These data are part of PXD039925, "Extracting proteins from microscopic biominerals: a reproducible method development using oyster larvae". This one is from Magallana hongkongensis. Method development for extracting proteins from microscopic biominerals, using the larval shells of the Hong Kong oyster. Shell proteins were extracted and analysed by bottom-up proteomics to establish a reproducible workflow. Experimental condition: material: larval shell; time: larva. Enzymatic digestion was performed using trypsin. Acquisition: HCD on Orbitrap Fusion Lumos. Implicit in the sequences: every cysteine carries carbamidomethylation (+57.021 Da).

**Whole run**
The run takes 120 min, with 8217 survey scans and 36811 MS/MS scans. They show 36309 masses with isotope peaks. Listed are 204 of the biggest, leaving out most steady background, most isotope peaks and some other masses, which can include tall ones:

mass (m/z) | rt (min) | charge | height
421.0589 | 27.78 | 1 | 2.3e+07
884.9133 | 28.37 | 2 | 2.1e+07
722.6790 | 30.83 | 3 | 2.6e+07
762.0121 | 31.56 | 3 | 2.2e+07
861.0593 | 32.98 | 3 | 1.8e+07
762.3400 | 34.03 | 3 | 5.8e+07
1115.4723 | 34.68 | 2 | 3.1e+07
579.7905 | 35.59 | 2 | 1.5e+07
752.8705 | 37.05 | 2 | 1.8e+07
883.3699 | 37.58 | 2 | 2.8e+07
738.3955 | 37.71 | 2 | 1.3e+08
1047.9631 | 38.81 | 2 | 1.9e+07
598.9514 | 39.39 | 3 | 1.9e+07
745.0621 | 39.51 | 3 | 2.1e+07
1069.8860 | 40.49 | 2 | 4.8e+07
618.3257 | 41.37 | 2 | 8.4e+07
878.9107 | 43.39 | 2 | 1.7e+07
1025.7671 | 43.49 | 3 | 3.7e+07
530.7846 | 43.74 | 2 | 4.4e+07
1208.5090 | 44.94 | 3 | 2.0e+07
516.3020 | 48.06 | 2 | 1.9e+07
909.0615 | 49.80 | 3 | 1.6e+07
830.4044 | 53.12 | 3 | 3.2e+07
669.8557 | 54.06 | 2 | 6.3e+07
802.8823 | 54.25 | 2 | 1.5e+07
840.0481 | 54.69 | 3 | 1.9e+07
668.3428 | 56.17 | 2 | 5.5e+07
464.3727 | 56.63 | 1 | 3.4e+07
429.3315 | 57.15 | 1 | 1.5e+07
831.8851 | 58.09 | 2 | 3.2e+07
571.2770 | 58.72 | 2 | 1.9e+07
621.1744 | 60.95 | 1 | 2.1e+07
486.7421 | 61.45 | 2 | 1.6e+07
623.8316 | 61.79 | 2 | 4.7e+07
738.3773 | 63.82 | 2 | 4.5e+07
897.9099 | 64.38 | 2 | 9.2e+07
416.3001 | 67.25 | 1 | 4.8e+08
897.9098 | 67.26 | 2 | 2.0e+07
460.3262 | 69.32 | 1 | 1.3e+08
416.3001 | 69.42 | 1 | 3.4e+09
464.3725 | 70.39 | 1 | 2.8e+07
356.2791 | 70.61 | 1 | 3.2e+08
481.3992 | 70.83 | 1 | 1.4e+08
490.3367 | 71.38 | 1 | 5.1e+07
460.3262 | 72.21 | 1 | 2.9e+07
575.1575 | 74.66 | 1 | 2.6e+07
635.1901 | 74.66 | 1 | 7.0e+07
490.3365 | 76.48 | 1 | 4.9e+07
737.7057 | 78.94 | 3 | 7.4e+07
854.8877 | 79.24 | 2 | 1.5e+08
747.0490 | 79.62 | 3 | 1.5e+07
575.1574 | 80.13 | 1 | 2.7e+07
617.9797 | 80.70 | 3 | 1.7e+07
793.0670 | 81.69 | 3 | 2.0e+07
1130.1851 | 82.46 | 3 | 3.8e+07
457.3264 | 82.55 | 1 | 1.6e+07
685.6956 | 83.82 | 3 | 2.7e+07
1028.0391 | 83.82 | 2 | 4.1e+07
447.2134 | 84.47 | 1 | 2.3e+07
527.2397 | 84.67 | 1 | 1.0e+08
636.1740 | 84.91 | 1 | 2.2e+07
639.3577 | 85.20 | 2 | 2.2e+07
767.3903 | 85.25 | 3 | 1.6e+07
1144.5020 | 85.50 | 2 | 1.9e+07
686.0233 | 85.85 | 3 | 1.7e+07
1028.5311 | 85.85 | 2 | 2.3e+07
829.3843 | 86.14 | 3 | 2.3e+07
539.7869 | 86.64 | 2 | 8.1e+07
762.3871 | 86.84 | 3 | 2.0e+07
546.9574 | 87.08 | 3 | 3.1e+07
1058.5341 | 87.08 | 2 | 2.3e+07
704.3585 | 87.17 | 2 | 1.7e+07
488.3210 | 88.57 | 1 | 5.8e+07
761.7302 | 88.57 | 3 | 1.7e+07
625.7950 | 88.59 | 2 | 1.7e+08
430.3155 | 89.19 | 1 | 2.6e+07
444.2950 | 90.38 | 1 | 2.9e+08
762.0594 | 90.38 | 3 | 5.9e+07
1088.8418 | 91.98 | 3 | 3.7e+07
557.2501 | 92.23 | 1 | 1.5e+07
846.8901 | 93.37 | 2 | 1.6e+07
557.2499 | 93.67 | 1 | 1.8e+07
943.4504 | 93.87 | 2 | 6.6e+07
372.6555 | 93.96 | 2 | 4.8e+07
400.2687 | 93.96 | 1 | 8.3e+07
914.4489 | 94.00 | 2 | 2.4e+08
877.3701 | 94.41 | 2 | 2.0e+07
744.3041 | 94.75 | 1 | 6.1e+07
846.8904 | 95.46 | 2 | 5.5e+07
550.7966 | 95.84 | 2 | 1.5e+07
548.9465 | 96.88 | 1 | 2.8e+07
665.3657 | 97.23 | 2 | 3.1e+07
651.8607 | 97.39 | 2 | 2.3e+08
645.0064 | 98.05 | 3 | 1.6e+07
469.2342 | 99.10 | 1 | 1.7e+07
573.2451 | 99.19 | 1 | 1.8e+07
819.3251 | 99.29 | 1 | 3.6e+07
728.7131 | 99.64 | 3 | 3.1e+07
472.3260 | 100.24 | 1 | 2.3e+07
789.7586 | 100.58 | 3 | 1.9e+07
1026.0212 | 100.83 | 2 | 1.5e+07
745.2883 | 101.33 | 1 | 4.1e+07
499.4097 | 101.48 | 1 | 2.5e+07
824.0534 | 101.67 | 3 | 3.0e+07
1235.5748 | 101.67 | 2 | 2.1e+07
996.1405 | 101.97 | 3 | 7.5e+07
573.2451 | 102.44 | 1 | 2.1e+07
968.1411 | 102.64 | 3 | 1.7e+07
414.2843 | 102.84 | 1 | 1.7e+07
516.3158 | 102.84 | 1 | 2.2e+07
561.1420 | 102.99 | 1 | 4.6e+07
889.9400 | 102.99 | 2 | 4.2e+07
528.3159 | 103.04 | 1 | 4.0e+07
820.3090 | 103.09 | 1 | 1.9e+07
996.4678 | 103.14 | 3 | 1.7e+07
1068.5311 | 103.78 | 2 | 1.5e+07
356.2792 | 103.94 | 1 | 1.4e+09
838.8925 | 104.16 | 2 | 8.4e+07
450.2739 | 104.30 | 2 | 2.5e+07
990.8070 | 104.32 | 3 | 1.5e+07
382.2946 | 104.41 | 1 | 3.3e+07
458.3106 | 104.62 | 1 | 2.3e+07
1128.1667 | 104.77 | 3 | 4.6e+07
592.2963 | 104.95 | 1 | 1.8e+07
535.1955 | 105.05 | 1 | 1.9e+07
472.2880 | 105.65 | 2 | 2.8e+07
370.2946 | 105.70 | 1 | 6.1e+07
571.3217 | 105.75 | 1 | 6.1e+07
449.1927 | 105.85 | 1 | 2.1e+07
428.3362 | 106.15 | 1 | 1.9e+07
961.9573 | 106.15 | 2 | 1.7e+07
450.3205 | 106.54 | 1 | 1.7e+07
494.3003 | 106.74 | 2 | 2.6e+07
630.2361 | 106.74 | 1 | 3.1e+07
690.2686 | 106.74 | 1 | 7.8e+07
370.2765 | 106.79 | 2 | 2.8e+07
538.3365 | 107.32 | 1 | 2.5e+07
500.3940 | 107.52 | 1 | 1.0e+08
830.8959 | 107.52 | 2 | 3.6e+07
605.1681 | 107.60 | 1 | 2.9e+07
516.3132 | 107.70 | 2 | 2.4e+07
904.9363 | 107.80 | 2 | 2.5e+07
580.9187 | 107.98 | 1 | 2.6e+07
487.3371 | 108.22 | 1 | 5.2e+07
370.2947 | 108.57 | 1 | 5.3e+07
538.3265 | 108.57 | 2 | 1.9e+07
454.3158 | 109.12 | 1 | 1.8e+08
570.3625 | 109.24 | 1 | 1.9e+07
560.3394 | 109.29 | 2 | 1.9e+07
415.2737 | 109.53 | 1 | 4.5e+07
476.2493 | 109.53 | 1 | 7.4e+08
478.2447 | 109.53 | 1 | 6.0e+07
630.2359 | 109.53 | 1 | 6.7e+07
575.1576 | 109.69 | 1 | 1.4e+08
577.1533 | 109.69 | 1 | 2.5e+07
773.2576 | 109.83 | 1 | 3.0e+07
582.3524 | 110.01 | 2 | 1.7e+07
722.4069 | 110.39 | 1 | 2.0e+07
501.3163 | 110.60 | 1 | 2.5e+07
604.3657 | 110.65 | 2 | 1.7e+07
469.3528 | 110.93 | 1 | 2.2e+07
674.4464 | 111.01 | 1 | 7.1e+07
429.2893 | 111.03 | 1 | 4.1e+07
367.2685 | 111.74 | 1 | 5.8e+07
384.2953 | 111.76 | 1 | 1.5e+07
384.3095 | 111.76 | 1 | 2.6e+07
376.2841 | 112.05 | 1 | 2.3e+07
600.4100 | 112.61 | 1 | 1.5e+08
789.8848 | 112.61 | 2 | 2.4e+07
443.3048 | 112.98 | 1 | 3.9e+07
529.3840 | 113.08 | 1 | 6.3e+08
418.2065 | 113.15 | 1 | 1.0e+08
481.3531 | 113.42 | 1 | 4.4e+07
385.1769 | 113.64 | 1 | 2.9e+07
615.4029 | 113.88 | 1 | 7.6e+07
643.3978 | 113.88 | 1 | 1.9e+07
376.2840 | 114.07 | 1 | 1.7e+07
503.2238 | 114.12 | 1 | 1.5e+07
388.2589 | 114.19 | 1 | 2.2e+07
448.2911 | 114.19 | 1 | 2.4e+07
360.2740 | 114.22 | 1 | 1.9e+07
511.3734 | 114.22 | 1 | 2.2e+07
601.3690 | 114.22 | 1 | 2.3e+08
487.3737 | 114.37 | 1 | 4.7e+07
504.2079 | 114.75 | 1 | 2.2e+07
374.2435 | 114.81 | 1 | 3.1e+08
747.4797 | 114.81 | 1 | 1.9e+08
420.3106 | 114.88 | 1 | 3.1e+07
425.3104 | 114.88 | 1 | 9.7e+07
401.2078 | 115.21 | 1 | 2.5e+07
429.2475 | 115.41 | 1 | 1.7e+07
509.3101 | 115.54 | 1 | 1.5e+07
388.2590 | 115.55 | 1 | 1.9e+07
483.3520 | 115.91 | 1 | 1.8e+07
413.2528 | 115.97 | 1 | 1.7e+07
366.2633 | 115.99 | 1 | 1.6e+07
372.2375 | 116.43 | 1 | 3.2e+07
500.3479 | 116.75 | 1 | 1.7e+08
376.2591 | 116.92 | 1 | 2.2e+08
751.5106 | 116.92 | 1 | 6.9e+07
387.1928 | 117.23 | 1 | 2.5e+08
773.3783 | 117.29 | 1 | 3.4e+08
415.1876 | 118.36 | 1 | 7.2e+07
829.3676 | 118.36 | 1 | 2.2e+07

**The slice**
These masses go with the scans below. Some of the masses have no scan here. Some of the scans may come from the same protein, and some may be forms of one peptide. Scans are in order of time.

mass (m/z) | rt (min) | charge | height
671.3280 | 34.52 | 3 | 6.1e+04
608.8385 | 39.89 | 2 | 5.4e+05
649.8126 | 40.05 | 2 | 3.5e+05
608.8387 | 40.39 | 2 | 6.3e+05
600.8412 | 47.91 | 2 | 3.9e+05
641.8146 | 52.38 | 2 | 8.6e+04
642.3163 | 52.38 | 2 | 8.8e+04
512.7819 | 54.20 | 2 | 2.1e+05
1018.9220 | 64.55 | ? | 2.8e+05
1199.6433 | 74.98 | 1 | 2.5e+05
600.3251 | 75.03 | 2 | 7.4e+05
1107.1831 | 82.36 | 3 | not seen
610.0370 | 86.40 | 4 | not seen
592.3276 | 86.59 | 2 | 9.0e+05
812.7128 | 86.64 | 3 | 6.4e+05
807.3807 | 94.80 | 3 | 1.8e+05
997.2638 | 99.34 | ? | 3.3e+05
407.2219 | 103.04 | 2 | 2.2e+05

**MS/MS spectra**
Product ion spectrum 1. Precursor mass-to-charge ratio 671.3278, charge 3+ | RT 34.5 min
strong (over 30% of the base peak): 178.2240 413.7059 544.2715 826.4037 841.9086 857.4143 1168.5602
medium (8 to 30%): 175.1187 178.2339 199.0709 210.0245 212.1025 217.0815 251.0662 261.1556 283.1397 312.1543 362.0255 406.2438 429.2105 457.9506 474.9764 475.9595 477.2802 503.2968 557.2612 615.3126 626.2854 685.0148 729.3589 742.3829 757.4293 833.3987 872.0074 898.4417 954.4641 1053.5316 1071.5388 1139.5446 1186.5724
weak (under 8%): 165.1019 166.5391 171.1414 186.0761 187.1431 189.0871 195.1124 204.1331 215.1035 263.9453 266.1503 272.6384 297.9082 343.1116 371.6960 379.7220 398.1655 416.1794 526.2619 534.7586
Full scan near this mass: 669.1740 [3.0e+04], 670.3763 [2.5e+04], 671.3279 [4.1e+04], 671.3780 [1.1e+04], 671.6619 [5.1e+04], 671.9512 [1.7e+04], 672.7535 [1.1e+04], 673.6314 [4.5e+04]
Peak assignments: 841.9086 is y16²⁺, 544.2715 is y6, 826.4037 is y9, 413.7059 is y9²⁺, 1168.5602 is b10-H2O, 429.2105 is y5-H2O, 615.3126 is y7, 199.0709 is b2-H2O, 212.1025 is internal-PN, 217.0815 is b2, 833.3987 is y16-NH3²⁺, 1186.5724 is b10, 954.4641 is b8-H2O, 312.1543 is b3-H2O, 261.1556 is y3, 1071.5388 is b9, 1053.5316 is b9-H2O, 742.3829 is internal-PERPYV, 283.1397 is internal-PNA, 526.2619 is y6-H2O, 398.1655 is internal-DPNA, 189.0871 is a2, 204.1331 is y2, 215.1035 is internal-VD, 272.6384 is y6²⁺
Candidate sequences:
  Q(deam)SLPERPYVDPNAPGEGGK: 99%
Source protein: Polypeptide N-acetylgalactosaminyltransferase (A0A8W8MT61, Magallana gigas)

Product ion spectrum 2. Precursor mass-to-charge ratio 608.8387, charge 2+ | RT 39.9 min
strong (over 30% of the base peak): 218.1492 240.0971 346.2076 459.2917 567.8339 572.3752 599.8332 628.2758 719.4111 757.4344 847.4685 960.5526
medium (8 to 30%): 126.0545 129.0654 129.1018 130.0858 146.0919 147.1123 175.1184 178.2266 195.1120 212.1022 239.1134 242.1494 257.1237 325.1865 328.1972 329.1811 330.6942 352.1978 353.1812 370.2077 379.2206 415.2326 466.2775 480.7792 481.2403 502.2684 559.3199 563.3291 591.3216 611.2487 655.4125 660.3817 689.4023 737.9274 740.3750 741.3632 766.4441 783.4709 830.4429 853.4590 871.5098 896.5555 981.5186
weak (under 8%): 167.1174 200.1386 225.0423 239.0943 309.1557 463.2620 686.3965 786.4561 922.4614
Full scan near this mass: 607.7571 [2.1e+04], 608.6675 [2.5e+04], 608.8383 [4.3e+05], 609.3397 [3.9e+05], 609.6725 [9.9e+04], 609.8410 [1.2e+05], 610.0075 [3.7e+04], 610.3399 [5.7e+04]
Peak assignments: 599.8332 is parent-H2O²⁺, 719.4111 is y6, 240.0971 is b2-NH3, 218.1492 is y2, 960.5526 is y8, 346.2076 is y3, 628.2758 is b5-NH3, 459.2917 is y4, 847.4685 is y7, 572.3752 is y5, 896.5555 is y8-CH4SO, 329.1811 is y3-NH3, 353.1812 is b3-NH3, 257.1237 is b2, 655.4125 is y6-CH4SO, 328.1972 is y3-H2O, 147.1123 is y1, 242.1494 is internal-QL, 129.1018 is y1-H2O, 830.4429 is y7-NH3, 239.1134 is b2-H2O, 740.3750 is b6-H2O, 853.4590 is b7-H2O, 783.4709 is y7-CH4SO, 370.2077 is b3, 481.2403 is b4-NH3, 741.3632 is b6-NH3, 981.5186 is b8-H2O, 130.0858 is y1-NH3, 502.2684 is internal-LQM(ox)L, 352.1978 is b3-H2O, 480.7792 is y8²⁺, 200.1386 is y2-H2O
Candidate sequences:
  QQLQM(ox)LLQAK: 99%
Source protein: Deleted in malignant brain tumors 1 protein (A0A8W8LGV2, Magallana gigas)

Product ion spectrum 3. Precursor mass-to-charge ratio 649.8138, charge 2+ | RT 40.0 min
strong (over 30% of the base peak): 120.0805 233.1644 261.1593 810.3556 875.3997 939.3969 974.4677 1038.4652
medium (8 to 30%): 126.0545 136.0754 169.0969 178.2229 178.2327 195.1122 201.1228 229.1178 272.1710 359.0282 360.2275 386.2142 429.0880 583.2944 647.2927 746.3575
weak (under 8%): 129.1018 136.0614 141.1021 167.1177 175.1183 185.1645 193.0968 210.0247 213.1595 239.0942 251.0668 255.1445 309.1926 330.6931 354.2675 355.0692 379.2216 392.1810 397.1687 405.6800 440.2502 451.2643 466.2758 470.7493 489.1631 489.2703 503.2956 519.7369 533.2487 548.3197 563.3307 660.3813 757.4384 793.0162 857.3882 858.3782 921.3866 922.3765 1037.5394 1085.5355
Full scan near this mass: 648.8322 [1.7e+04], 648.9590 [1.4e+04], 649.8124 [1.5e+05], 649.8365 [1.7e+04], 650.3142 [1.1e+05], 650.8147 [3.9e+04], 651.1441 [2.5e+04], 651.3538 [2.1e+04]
Peak assignments: 261.1593 is b2, 233.1644 is a2, 1038.4652 is y8, 939.3969 is y7, 810.3556 is y6, 974.4677 is y8-CH4SO, 875.3997 is y7-CH4SO, 120.0805 is imm(F), 746.3575 is y6-CH4SO, 647.2927 is y5, 229.1178 is internal-VE, 272.1710 is y2, 201.1228 is internal-VE-CO, 136.0754 is imm(Y), 360.2275 is b3, 583.2944 is y5-CH4SO, 386.2142 is y3, 213.1595 is internal-LV, 519.7369 is y8²⁺, 185.1645 is internal-LV-CO, 175.1183 is y1, 533.2487 is y4, 405.6800 is y6²⁺, 255.1445 is y2-NH3, 921.3866 is y7-H2O, 489.2703 is b4, 922.3765 is y7-NH3, 397.1687 is y6-NH3²⁺, 392.1810 is internal-VEY
Candidate sequences:
  FLVEYNM(ox)NPR: 99%
Source protein: Temptin (CGI_10010526, K1PMF8, Magallana gigas)

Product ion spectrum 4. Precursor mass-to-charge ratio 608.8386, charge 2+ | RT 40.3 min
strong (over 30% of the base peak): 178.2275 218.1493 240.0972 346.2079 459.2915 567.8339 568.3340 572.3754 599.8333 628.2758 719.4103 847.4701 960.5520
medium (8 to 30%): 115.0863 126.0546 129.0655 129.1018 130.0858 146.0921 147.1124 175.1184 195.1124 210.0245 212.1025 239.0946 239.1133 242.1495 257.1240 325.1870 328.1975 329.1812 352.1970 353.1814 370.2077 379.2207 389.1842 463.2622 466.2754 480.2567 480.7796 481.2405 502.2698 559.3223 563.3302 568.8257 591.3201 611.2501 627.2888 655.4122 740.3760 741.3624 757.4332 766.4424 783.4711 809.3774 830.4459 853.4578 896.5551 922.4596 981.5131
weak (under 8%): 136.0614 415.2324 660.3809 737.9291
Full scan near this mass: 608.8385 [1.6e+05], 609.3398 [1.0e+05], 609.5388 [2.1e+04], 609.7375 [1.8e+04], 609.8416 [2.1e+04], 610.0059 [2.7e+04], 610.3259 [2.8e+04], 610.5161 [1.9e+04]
The same precursor as scan 2 and at about the same time. Recurring here: scan 2's y2, y3, y4, y5, y6, y7, y8 and y8²⁺.
Peak assignments: 599.8333 is parent-H2O²⁺, 240.0972 is b2-NH3, 218.1493 is y2, 628.2758 is b5-NH3, 719.4103 is y6, 960.5520 is y8, 459.2915 is y4, 346.2079 is y3, 847.4701 is y7, 572.3754 is y5, 353.1814 is b3-NH3, 655.4122 is y6-CH4SO, 242.1495 is internal-QL, 147.1124 is y1, 239.1133 is b2-H2O, 896.5551 is y8-CH4SO, 830.4459 is y7-NH3, 257.1240 is b2, 328.1975 is y3-H2O, 129.1018 is y1-H2O, 329.1812 is y3-NH3, 853.4578 is b7-H2O, 481.2405 is b4-NH3, 783.4711 is y7-CH4SO, 740.3760 is b6-H2O, 389.1842 is internal-LQM(ox), 981.5131 is b8-H2O, 741.3624 is b6-NH3, 130.0858 is y1-NH3, 352.1970 is b3-H2O, 370.2077 is b3, 502.2698 is internal-LQM(ox)L, 480.7796 is y8²⁺, 480.2567 is b4-H2O, 627.2888 is b5-H2O
Candidate sequences:
  QQLQM(ox)LLQAK: 99%
Source protein: Deleted in malignant brain tumors 1 protein (A0A8W8LGV2, Magallana gigas)

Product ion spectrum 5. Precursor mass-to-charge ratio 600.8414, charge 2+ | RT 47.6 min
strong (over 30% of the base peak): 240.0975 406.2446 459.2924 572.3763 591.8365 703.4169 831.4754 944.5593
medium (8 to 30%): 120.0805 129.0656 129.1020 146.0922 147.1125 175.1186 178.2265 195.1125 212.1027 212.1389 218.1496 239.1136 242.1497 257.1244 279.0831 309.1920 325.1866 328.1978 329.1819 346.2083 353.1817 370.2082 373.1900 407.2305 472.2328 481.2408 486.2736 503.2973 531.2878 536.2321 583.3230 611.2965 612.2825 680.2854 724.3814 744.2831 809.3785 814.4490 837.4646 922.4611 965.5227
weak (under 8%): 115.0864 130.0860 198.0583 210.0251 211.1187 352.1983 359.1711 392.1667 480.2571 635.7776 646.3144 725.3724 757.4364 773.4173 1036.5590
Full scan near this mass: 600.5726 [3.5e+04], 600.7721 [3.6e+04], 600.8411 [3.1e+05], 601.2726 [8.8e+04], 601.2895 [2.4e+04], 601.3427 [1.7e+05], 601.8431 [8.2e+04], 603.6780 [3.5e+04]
Compared with scan 4, this peptide measures about 15.99 Da lighter. The peaks in common include that scan's b2, b3, y1, y2, y3, y4 and y5. Moved by the same mass: that scan's y6 to 703.4169, y7 to 831.4754, y8 to 944.5593.
Peak assignments: 591.8365 is parent-H2O²⁺, 703.4169 is y6, 944.5593 is y8, 240.0975 is b2-NH3, 831.4754 is y7, 459.2924 is y4, 572.3763 is y5, 218.1496 is y2, 353.1817 is b3-NH3, 346.2083 is y3, 242.1497 is internal-QL, 814.4490 is y7-NH3, 481.2408 is b4-NH3, 239.1136 is b2-H2O, 257.1244 is b2, 837.4646 is b7-H2O, 724.3814 is b6-H2O, 329.1819 is y3-NH3, 147.1125 is y1, 129.1020 is y1-H2O, 612.2825 is b5-NH3, 965.5227 is b8-H2O, 328.1978 is y3-H2O, 370.2082 is b3, 611.2965 is b5-H2O, 373.1900 is internal-LQM, 486.2736 is internal-LQML, 352.1983 is b3-H2O, 480.2571 is b4-H2O, 130.0860 is y1-NH3, 1036.5590 is b9-H2O
Candidate sequences:
  QQLQMLLQAK: 99%
Source protein: Deleted in malignant brain tumors 1 protein (A0A8W8LGV2, Magallana gigas)

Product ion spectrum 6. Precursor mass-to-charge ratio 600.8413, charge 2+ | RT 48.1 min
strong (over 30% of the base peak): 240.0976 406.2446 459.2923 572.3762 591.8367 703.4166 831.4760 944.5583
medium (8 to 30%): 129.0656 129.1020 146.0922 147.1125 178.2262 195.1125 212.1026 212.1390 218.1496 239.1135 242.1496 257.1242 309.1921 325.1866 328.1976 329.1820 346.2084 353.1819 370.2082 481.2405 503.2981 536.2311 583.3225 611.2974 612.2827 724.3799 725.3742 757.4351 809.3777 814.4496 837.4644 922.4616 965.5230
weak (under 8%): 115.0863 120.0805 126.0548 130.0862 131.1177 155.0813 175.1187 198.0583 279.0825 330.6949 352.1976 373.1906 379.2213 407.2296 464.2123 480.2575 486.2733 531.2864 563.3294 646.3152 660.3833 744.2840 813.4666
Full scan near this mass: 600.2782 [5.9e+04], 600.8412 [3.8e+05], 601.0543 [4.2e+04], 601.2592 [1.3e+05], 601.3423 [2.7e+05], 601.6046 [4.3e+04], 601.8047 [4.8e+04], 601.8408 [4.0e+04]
The same precursor as scan 5 and at about the same time. Shared peaks include that scan's y1, y2, y3, y4, y5, y6, y7 and y8.
Peak assignments: 591.8367 is parent-H2O²⁺, 703.4166 is y6, 944.5583 is y8, 240.0976 is b2-NH3, 459.2923 is y4, 572.3762 is y5, 831.4760 is y7, 353.1819 is b3-NH3, 242.1496 is internal-QL, 346.2084 is y3, 814.4496 is y7-NH3, 218.1496 is y2, 481.2405 is b4-NH3, 724.3799 is b6-H2O, 612.2827 is b5-NH3, 257.1242 is b2, 239.1135 is b2-H2O, 329.1820 is y3-NH3, 147.1125 is y1, 370.2082 is b3, 837.4644 is b7-H2O, 129.1020 is y1-H2O, 328.1976 is y3-H2O, 965.5230 is b8-H2O, 611.2974 is b5-H2O, 486.2733 is internal-LQML, 373.1906 is internal-LQM, 352.1976 is b3-H2O, 130.0862 is y1-NH3, 480.2575 is b4-H2O
Candidate sequences:
  QQLQMLLQAK: 99%
Source protein: Deleted in malignant brain tumors 1 protein (A0A8W8LGV2, Magallana gigas)

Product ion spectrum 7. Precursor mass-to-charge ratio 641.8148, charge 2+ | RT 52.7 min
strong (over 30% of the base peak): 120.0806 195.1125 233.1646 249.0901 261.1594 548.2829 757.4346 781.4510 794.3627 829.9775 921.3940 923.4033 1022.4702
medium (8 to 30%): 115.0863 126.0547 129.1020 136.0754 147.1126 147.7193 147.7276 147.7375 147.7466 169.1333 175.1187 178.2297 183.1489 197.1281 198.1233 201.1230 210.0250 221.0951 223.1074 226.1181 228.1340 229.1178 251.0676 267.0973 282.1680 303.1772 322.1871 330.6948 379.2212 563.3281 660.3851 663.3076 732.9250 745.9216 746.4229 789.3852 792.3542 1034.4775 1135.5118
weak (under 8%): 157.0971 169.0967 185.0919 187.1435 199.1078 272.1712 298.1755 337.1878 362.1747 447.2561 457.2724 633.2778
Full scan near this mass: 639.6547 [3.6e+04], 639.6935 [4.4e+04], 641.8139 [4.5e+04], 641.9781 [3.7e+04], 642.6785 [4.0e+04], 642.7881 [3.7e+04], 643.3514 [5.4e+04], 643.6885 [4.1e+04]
Compared with scan 3, this peptide measures about 16.00 Da lighter. The peaks in common include that scan's b2, y1 and y2. Moved by the same mass: scan 3's y6 to 794.3627, y7 to 923.4033, y8 to 1022.4702.
Peak assignments: 233.1646 is a2, 923.4033 is y7, 1022.4702 is y8, 261.1594 is b2, 120.0806 is imm(F), 794.3627 is y6, 175.1187 is y1, 136.0754 is imm(Y), 272.1712 is y2
Candidate sequences:
  FLVEYNMNPR: 99%
Source protein: Temptin (CGI_10010526, K1PMF8, Magallana gigas)

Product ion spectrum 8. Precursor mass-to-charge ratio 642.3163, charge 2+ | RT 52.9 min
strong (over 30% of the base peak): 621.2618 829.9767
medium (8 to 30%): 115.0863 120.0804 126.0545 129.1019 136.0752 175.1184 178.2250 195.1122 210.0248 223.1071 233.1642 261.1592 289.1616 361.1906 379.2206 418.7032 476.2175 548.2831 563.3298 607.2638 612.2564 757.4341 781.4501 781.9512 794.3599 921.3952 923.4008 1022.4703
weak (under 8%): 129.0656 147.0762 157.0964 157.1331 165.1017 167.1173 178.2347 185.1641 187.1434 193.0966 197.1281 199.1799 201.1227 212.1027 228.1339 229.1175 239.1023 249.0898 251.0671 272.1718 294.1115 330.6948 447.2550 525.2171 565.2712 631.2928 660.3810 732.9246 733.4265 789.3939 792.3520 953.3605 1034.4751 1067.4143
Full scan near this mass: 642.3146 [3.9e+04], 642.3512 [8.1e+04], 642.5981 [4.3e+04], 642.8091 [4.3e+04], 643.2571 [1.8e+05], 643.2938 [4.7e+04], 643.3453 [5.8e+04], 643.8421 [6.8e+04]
Peak assignments: 1022.4703 is y8, 175.1184 is y1, 120.0804 is imm(F), 794.3599 is y6, 233.1642 is a2, 923.4008 is y7, 261.1592 is b2, 136.0752 is imm(Y), 631.2928 is y5, 272.1718 is y2
Candidate sequences:
  FLVEYNMNPR via the M+1 peak: 90%
Source protein: Temptin (CGI_10010526, K1PMF8, Magallana gigas)

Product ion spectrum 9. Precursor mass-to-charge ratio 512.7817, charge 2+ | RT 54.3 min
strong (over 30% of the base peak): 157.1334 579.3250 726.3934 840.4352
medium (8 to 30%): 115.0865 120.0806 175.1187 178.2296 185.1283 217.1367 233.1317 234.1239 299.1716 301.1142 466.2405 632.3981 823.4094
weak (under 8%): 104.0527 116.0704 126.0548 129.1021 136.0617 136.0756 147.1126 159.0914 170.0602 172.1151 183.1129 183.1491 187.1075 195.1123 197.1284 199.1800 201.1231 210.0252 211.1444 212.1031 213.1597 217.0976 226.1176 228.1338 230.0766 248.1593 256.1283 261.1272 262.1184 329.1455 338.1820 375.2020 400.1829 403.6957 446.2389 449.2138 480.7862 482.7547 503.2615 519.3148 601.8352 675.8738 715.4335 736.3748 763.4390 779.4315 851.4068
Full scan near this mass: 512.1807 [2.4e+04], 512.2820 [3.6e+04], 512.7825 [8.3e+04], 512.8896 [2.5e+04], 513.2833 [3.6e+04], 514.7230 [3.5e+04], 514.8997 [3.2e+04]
Peak assignments: 840.4352 is y6, 157.1334 is a2, 579.3250 is y4, 726.3934 is y5, 185.1283 is b2, 466.2405 is y3, 234.1239 is internal-NF-CO, 823.4094 is y6-NH3, 299.1716 is b3, 120.0806 is imm(F), 175.1187 is y1, 338.1820 is y2, 262.1184 is internal-NF, 446.2389 is b4, 375.2020 is internal-INF, 136.0756 is imm(Y), 449.2138 is y3-NH3, 228.1338 is internal-IN, 503.2615 is internal-NFLQ
Candidate sequences:
  AINFLQYR: 99%
Source protein: Temptin (CGI_10010526, K1PMF8, Magallana gigas)

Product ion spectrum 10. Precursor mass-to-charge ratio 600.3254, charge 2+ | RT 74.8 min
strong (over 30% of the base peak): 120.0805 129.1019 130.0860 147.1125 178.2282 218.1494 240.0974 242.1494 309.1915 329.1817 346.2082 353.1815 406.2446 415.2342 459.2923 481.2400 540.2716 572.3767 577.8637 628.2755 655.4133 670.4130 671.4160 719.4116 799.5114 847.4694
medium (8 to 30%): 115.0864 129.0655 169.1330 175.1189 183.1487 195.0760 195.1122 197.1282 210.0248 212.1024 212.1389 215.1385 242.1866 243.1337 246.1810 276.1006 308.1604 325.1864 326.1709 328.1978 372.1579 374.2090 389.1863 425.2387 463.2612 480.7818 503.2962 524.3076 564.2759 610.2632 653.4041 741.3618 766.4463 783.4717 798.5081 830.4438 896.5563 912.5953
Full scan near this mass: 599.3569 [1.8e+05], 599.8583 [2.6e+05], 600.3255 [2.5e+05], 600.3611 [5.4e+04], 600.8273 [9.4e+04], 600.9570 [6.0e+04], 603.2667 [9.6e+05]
Relative to scan 4, this peptide measures about 17.03 Da lighter. Shared peaks include that scan's y1, y2, y3, y4, y5, y6, y7 and y8²⁺. Moved by the same mass: scan 4's b2 to 240.0974, b3 to 353.1815.
Peak assignments: 628.2755 is b5, 129.1019 is y1-H2O, 240.0974 is b2, 719.4116 is y6, 218.1494 is y2, 147.1125 is y1, 459.2923 is y4, 353.1815 is b3, 346.2082 is y3, 572.3767 is y5, 329.1817 is y3-NH3, 242.1494 is internal-QL, 481.2400 is b4, 655.4133 is y6-CH4SO, 130.0860 is y1-NH3, 847.4694 is y7, 328.1978 is y3-H2O, 830.4438 is y7-NH3, 325.1864 is a3, 783.4717 is y7-CH4SO, 212.1024 is a2, 564.2759 is b5-CH4SO, 389.1863 is internal-LQM(ox), 896.5563 is y8-CH4SO, 741.3618 is b6, 374.2090 is internal-M(ox)LL, 480.7818 is y8²⁺, 276.1006 is internal-QM(ox), 610.2632 is b5-H2O
Candidate sequences:
  (pyro)-QQLQM(ox)LLQAK: 99%
Source protein: Deleted in malignant brain tumors 1 protein (A0A8W8LGV2, Magallana gigas)

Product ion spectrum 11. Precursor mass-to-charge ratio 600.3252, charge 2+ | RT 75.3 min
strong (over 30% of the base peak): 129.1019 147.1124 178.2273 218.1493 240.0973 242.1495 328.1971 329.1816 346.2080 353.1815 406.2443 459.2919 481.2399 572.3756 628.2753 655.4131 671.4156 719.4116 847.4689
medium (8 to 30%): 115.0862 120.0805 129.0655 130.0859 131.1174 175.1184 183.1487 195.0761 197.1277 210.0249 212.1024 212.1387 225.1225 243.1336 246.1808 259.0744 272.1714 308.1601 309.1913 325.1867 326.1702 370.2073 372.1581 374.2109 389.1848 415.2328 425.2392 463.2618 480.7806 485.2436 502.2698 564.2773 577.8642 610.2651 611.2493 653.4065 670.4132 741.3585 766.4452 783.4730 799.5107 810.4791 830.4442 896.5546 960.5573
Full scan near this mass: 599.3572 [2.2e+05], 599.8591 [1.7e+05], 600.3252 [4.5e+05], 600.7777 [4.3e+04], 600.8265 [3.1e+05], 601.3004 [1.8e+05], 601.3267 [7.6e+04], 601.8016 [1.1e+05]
Same precursor as scan 10 and at about the same time. Shared peaks include that scan's y1, y2, y3, y4, y5, y6, y7 and y8²⁺.
Peak assignments: 628.2753 is b5, 218.1493 is y2, 240.0973 is b2, 459.2919 is y4, 129.1019 is y1-H2O, 719.4116 is y6, 572.3756 is y5, 346.2080 is y3, 353.1815 is b3, 242.1495 is internal-QL, 147.1124 is y1, 329.1816 is y3-NH3, 481.2399 is b4, 655.4131 is y6-CH4SO, 847.4689 is y7, 328.1971 is y3-H2O, 830.4442 is y7-NH3, 325.1867 is a3, 212.1024 is a2, 130.0859 is y1-NH3, 783.4730 is y7-CH4SO, 564.2773 is b5-CH4SO, 741.3585 is b6, 611.2493 is b5-NH3, 370.2073 is internal-QLQ, 389.1848 is internal-LQM(ox), 480.7806 is y8²⁺, 896.5546 is y8-CH4SO, 374.2109 is internal-M(ox)LL, 502.2698 is internal-LQM(ox)L, 960.5573 is y8, 610.2651 is b5-H2O
Candidate sequences:
  (pyro)-QQLQM(ox)LLQAK: 99%
Source protein: Deleted in malignant brain tumors 1 protein (A0A8W8LGV2, Magallana gigas)

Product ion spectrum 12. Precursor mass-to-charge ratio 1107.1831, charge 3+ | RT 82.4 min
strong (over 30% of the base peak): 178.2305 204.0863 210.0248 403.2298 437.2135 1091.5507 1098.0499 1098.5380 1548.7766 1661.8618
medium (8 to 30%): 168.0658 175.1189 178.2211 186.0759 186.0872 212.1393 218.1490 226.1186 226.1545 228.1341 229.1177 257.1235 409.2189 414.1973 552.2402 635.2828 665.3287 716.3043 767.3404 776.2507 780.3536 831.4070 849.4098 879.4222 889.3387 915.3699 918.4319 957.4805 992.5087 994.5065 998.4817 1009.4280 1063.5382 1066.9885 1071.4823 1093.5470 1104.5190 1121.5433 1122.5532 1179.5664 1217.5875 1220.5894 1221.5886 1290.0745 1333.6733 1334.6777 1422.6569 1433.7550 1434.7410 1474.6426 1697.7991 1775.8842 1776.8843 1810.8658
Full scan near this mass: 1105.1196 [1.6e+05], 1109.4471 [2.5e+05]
Peak assignments: none made
Candidate sequences: unknown

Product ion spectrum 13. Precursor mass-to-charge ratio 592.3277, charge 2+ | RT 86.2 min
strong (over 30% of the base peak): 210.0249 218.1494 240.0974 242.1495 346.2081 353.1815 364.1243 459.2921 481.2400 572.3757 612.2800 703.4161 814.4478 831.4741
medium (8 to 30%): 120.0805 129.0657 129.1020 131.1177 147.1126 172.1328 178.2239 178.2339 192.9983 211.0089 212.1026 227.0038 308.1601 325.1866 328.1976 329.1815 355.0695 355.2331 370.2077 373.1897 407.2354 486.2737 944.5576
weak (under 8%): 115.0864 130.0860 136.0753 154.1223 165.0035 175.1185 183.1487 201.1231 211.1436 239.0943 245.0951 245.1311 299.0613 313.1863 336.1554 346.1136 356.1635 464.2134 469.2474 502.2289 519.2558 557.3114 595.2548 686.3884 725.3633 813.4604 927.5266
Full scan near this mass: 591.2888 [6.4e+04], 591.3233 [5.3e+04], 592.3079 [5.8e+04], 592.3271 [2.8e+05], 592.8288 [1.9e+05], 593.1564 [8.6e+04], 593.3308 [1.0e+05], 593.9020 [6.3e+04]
Against scan 11, the neutral mass is about 15.99 Da lighter. The peaks in common include scan 11's b2, b3, b4, y1, y2, y3, y4 and y5. Shifted by that mass: that scan's b5 to 612.2800, b6 to 725.3633, y6 to 703.4161, y7 to 831.4741, y8 to 944.5576.
Peak assignments: 703.4161 is y6, 459.2921 is y4, 572.3757 is y5, 481.2400 is b4, 240.0974 is b2, 353.1815 is b3, 242.1495 is internal-QL, 612.2800 is b5, 814.4478 is y7-NH3, 346.2081 is y3, 218.1494 is y2, 831.4741 is y7, 329.1815 is y3-NH3, 325.1866 is a3, 328.1976 is y3-H2O, 370.2077 is internal-QLQ, 147.1126 is y1, 212.1026 is a2, 129.1020 is y1-H2O, 944.5576 is y8, 355.2331 is internal-LLQ, 486.2737 is internal-LQML, 373.1897 is internal-LQM, 336.1554 is b3-NH3, 201.1231 is y2-NH3, 130.0860 is y1-NH3, 245.1311 is internal-ML, 464.2134 is b4-NH3, 725.3633 is b6, 595.2548 is b5-NH3, 313.1863 is internal-LQA, 686.3884 is y6-NH3, 927.5266 is y8-NH3
Candidate sequences:
  (pyro)-QQLQMLLQAK: 99%
Source protein: Deleted in malignant brain tumors 1 protein (A0A8W8LGV2, Magallana gigas)

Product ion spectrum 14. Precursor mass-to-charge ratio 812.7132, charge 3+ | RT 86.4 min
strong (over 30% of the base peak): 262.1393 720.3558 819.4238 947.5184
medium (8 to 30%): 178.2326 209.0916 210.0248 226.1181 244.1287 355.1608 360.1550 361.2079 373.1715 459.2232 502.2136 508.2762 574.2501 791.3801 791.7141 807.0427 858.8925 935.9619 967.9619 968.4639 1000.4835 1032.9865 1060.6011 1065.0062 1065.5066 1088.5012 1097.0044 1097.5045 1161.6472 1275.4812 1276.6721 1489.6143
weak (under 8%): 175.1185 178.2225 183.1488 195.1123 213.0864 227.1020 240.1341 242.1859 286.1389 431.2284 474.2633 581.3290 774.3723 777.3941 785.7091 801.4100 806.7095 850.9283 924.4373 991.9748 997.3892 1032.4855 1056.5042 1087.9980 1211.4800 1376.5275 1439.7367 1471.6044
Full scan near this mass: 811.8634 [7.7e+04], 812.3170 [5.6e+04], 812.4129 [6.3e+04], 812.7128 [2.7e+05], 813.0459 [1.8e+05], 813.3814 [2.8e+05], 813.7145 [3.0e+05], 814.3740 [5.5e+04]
Peak assignments: 720.3558 is y6, 819.4238 is y7, 262.1393 is y2, 947.5184 is y8, 226.1181 is b2-H2O, 508.2762 is y4, 791.7141 is parent-CH4SO³⁺ isotope, 244.1287 is b2, 373.1715 is b3, 1097.5045 is y18²⁺ isotope, 968.4639 is y16²⁺ isotope, 574.2501 is internal-PDFVD, 1065.5066 is y18-CH4SO²⁺ isotope, 807.0427 is parent-NH3³⁺, 1276.6721 is y11, 1032.9865 is y17²⁺ isotope, 360.1550 is internal-PDF, 967.9619 is y16²⁺, 502.2136 is b4, 361.2079 is y3, 1161.6472 is y10, 459.2232 is internal-VPDF, 1097.0044 is y18²⁺, 1060.6011 is y9, 1489.6143 is b12, 935.9619 is y16-CH4SO²⁺, 791.3801 is parent-CH4SO³⁺, 1000.4835 is y17-CH4SO²⁺, 858.8925 is b14²⁺, 355.1608 is b3-H2O, 1065.0062 is y18-CH4SO²⁺, 1088.5012 is y18-NH3²⁺, 1275.4812 is b10, 850.9283 is y14²⁺, 997.3892 is b8, 581.3290 is y10²⁺, 777.3941 is y13²⁺, 1376.5275 is b11, 774.3723 is y19³⁺, 801.4100 is y7-H2O, 1032.4855 is y17²⁺, 213.0864 is internal-PD, 1471.6044 is b12-H2O, 474.2633 is y8²⁺, 1087.9980 is b18²⁺, 806.7095 is parent-H2O³⁺, 1211.4800 is b10-CH4SO, 1439.7367 is y12, 227.1020 is b2-NH3, 924.4373 is y15²⁺, 242.1859 is internal-LK
Candidate sequences:
  DKEESM(ox)FNYDTLKVPDFVDK: 99%
Source protein: Peptidase M12B domain-containing protein (A0A8W8LEN4, Magallana gigas)

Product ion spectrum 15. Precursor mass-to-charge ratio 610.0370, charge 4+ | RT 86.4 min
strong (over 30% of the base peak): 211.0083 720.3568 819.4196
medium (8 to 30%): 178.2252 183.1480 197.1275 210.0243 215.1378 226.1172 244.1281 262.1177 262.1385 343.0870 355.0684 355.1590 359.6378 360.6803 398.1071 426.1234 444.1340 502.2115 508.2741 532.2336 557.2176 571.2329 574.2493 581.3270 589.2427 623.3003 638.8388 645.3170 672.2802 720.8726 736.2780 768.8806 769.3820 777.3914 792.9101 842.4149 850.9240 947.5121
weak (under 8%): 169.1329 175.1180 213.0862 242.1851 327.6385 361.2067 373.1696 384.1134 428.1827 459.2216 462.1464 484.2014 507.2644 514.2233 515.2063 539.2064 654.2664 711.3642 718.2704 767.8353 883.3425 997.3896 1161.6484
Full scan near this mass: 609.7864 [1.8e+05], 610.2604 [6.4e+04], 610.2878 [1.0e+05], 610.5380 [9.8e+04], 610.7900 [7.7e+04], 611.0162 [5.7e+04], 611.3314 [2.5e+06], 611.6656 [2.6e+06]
Peak assignments: 720.3568 is y6, 819.4196 is y7, 850.9240 is y14²⁺, 638.8388 is y11²⁺, 736.2780 is b6, 571.2329 is b5-H2O, 508.2741 is y4, 947.5121 is y8, 262.1385 is y2, 777.3914 is y13²⁺, 360.6803 is y6²⁺, 769.3820 is y13-NH3²⁺ isotope, 589.2427 is b5, 581.3270 is y10²⁺, 502.2115 is b4, 672.2802 is b6-CH4SO, 842.4149 is y14-NH3²⁺, 226.1172 is b2-H2O, 574.2493 is internal-PDFVD, 244.1281 is b2, 262.1177 is internal-FN, 768.8806 is y13-NH3²⁺, 623.3003 is y5, 197.1275 is internal-VP, 215.1378 is internal-TL, 359.6378 is b6-H2O²⁺, 355.1590 is b3-H2O, 718.2704 is b6-H2O, 883.3425 is b7, 169.1329 is internal-VP-CO, 1161.6484 is y10, 213.0862 is internal-PD, 997.3896 is b8, 484.2014 is b4-H2O, 711.3642 is y12-H2O²⁺, 373.1696 is b3, 242.1851 is internal-LK, 361.2067 is y3, 459.2216 is internal-VPDF
Candidate sequences:
  DKEESM(ox)FNYDTLKVPDFVDK via the M+1 peak: 99%
Source protein: Peptidase M12B domain-containing protein (A0A8W8LEN4, Magallana gigas)

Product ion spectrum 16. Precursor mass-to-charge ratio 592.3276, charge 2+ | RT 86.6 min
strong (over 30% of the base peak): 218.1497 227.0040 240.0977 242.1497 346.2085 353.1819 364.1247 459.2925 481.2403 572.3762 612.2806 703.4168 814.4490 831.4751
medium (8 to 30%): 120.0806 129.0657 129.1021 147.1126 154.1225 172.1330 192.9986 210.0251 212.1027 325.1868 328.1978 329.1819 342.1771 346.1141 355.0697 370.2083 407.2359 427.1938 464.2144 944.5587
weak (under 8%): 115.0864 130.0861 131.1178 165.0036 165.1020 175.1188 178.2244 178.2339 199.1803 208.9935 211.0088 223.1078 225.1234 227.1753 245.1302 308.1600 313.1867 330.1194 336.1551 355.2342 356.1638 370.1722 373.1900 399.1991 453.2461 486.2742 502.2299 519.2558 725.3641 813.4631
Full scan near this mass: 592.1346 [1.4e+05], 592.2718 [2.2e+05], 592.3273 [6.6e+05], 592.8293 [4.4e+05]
Same precursor as scan 13 and at about the same time. Recurring here: scan 13's y1, y2, y3, y4, y5, y6, y7 and y8.
Peak assignments: 703.4168 is y6, 572.3762 is y5, 459.2925 is y4, 481.2403 is b4, 240.0977 is b2, 353.1819 is b3, 242.1497 is internal-QL, 814.4490 is y7-NH3, 831.4751 is y7, 612.2806 is b5, 346.2085 is y3, 218.1497 is y2, 325.1868 is a3, 329.1819 is y3-NH3, 328.1978 is y3-H2O, 370.2083 is internal-QLQ, 147.1126 is y1, 129.1021 is y1-H2O, 944.5587 is y8, 212.1027 is a2, 464.2144 is b4-NH3, 725.3641 is b6, 373.1900 is internal-LQM, 486.2742 is internal-LQML, 355.2342 is internal-LLQ, 130.0861 is y1-NH3, 336.1551 is b3-NH3, 227.1753 is internal-LL, 199.1803 is internal-LL-CO, 453.2461 is a4, 245.1302 is internal-ML, 313.1867 is internal-LQA
Candidate sequences:
  (pyro)-QQLQMLLQAK: 99%
Source protein: Deleted in malignant brain tumors 1 protein (A0A8W8LGV2, Magallana gigas)

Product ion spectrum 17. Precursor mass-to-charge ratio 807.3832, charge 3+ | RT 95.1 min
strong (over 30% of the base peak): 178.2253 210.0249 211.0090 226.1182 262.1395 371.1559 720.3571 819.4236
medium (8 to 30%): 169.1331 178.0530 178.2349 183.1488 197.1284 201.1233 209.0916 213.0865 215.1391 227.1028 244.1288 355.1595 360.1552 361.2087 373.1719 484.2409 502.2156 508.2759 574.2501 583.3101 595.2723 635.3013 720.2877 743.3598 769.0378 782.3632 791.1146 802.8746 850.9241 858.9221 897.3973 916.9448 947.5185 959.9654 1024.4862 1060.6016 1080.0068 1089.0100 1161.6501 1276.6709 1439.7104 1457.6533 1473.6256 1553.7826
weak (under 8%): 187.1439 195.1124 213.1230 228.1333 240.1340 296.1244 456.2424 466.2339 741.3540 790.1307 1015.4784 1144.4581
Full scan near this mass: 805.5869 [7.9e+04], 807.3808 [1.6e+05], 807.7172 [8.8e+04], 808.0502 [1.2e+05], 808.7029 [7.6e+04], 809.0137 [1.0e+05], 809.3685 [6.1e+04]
Compared with scan 14, this peptide measures about 15.99 Da lighter. Recurring here: scan 14's y4, y6, y7, y8, y9, y10, y11 and y14²⁺. Shifted by that mass, divided by the ion's charge: scan 14's b12 to 1473.6256, b18²⁺ to 1080.0068, y16²⁺ to 959.9654, y17²⁺ to 1024.4862, y18²⁺ to 1089.0100.
Peak assignments: 720.3571 is y6, 819.4236 is y7, 226.1182 is b2-H2O, 262.1395 is y2, 947.5185 is y8, 959.9654 is y16²⁺, 244.1288 is b2, 508.2759 is y4, 850.9241 is y14²⁺, 1024.4862 is y17²⁺, 373.1719 is b3, 574.2501 is internal-PDFVD, 1089.0100 is y18²⁺, 360.1552 is internal-PDF, 1276.6709 is y11, 502.2156 is b4, 169.1331 is internal-VP-CO, 213.0865 is internal-PD, 1060.6016 is y9, 769.0378 is y19³⁺, 1161.6501 is y10, 1080.0068 is b18²⁺, 361.2087 is y3, 355.1595 is b3-H2O, 227.1028 is b2-NH3, 1553.7826 is y13, 197.1284 is internal-VP, 215.1391 is internal-TL, 1473.6256 is b12, 720.2877 is b6, 1015.4784 is y17-H2O²⁺, 187.1439 is internal-TL-CO, 1144.4581 is b9
Candidate sequences:
  DKEESMFNYDTLKVPDFVDK: 99%
Source protein: Peptidase M12B domain-containing protein (A0A8W8LEN4, Magallana gigas)

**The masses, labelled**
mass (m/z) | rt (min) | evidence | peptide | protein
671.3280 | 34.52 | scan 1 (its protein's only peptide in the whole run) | Q(deam)SLPERPYVDPNAPGEGGK | Polypeptide N-acetylgalactosaminyltransferase (A0A8W8MT61) (rests on one peptide)
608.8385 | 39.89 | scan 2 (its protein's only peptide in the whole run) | QQLQM(ox)LLQAK | Deleted in malignant brain tumors 1 protein (A0A8W8LGV2) (rests on one peptide)
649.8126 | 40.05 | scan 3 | FLVEYNM(ox)NPR | Temptin (K1PMF8)
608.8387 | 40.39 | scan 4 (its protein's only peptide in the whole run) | QQLQM(ox)LLQAK | Deleted in malignant brain tumors 1 protein (A0A8W8LGV2) (rests on one peptide)
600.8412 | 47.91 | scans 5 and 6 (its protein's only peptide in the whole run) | QQLQMLLQAK | Deleted in malignant brain tumors 1 protein (A0A8W8LGV2) (rests on one peptide)
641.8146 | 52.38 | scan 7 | FLVEYNMNPR | Temptin (K1PMF8)
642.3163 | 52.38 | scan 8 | FLVEYNMNPR via the M+1 peak | Temptin (K1PMF8)
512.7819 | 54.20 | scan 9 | AINFLQYR | Temptin (K1PMF8)
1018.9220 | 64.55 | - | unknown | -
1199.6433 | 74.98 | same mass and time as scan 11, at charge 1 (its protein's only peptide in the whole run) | (pyro)-QQLQM(ox)LLQAK | Deleted in malignant brain tumors 1 protein (A0A8W8LGV2) (rests on one peptide)
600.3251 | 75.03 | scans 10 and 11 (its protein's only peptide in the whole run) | (pyro)-QQLQM(ox)LLQAK | Deleted in malignant brain tumors 1 protein (A0A8W8LGV2) (rests on one peptide)
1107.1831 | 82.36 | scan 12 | unknown | -
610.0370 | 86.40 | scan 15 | DKEESM(ox)FNYDTLKVPDFVDK via the M+1 peak | Peptidase M12B domain-containing protein (A0A8W8LEN4)
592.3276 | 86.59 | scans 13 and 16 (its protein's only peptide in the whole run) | (pyro)-QQLQMLLQAK | Deleted in malignant brain tumors 1 protein (A0A8W8LGV2) (rests on one peptide)
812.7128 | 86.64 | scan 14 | DKEESM(ox)FNYDTLKVPDFVDK | Peptidase M12B domain-containing protein (A0A8W8LEN4)
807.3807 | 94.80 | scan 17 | DKEESMFNYDTLKVPDFVDK | Peptidase M12B domain-containing protein (A0A8W8LEN4)
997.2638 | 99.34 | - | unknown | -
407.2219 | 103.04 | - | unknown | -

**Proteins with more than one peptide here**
- Scans 3, 7, 8 and 9: 2 peptides of Temptin (CGI_10010526, K1PMF8, Magallana gigas). These scans cover residues 103-120 of its 150 residues.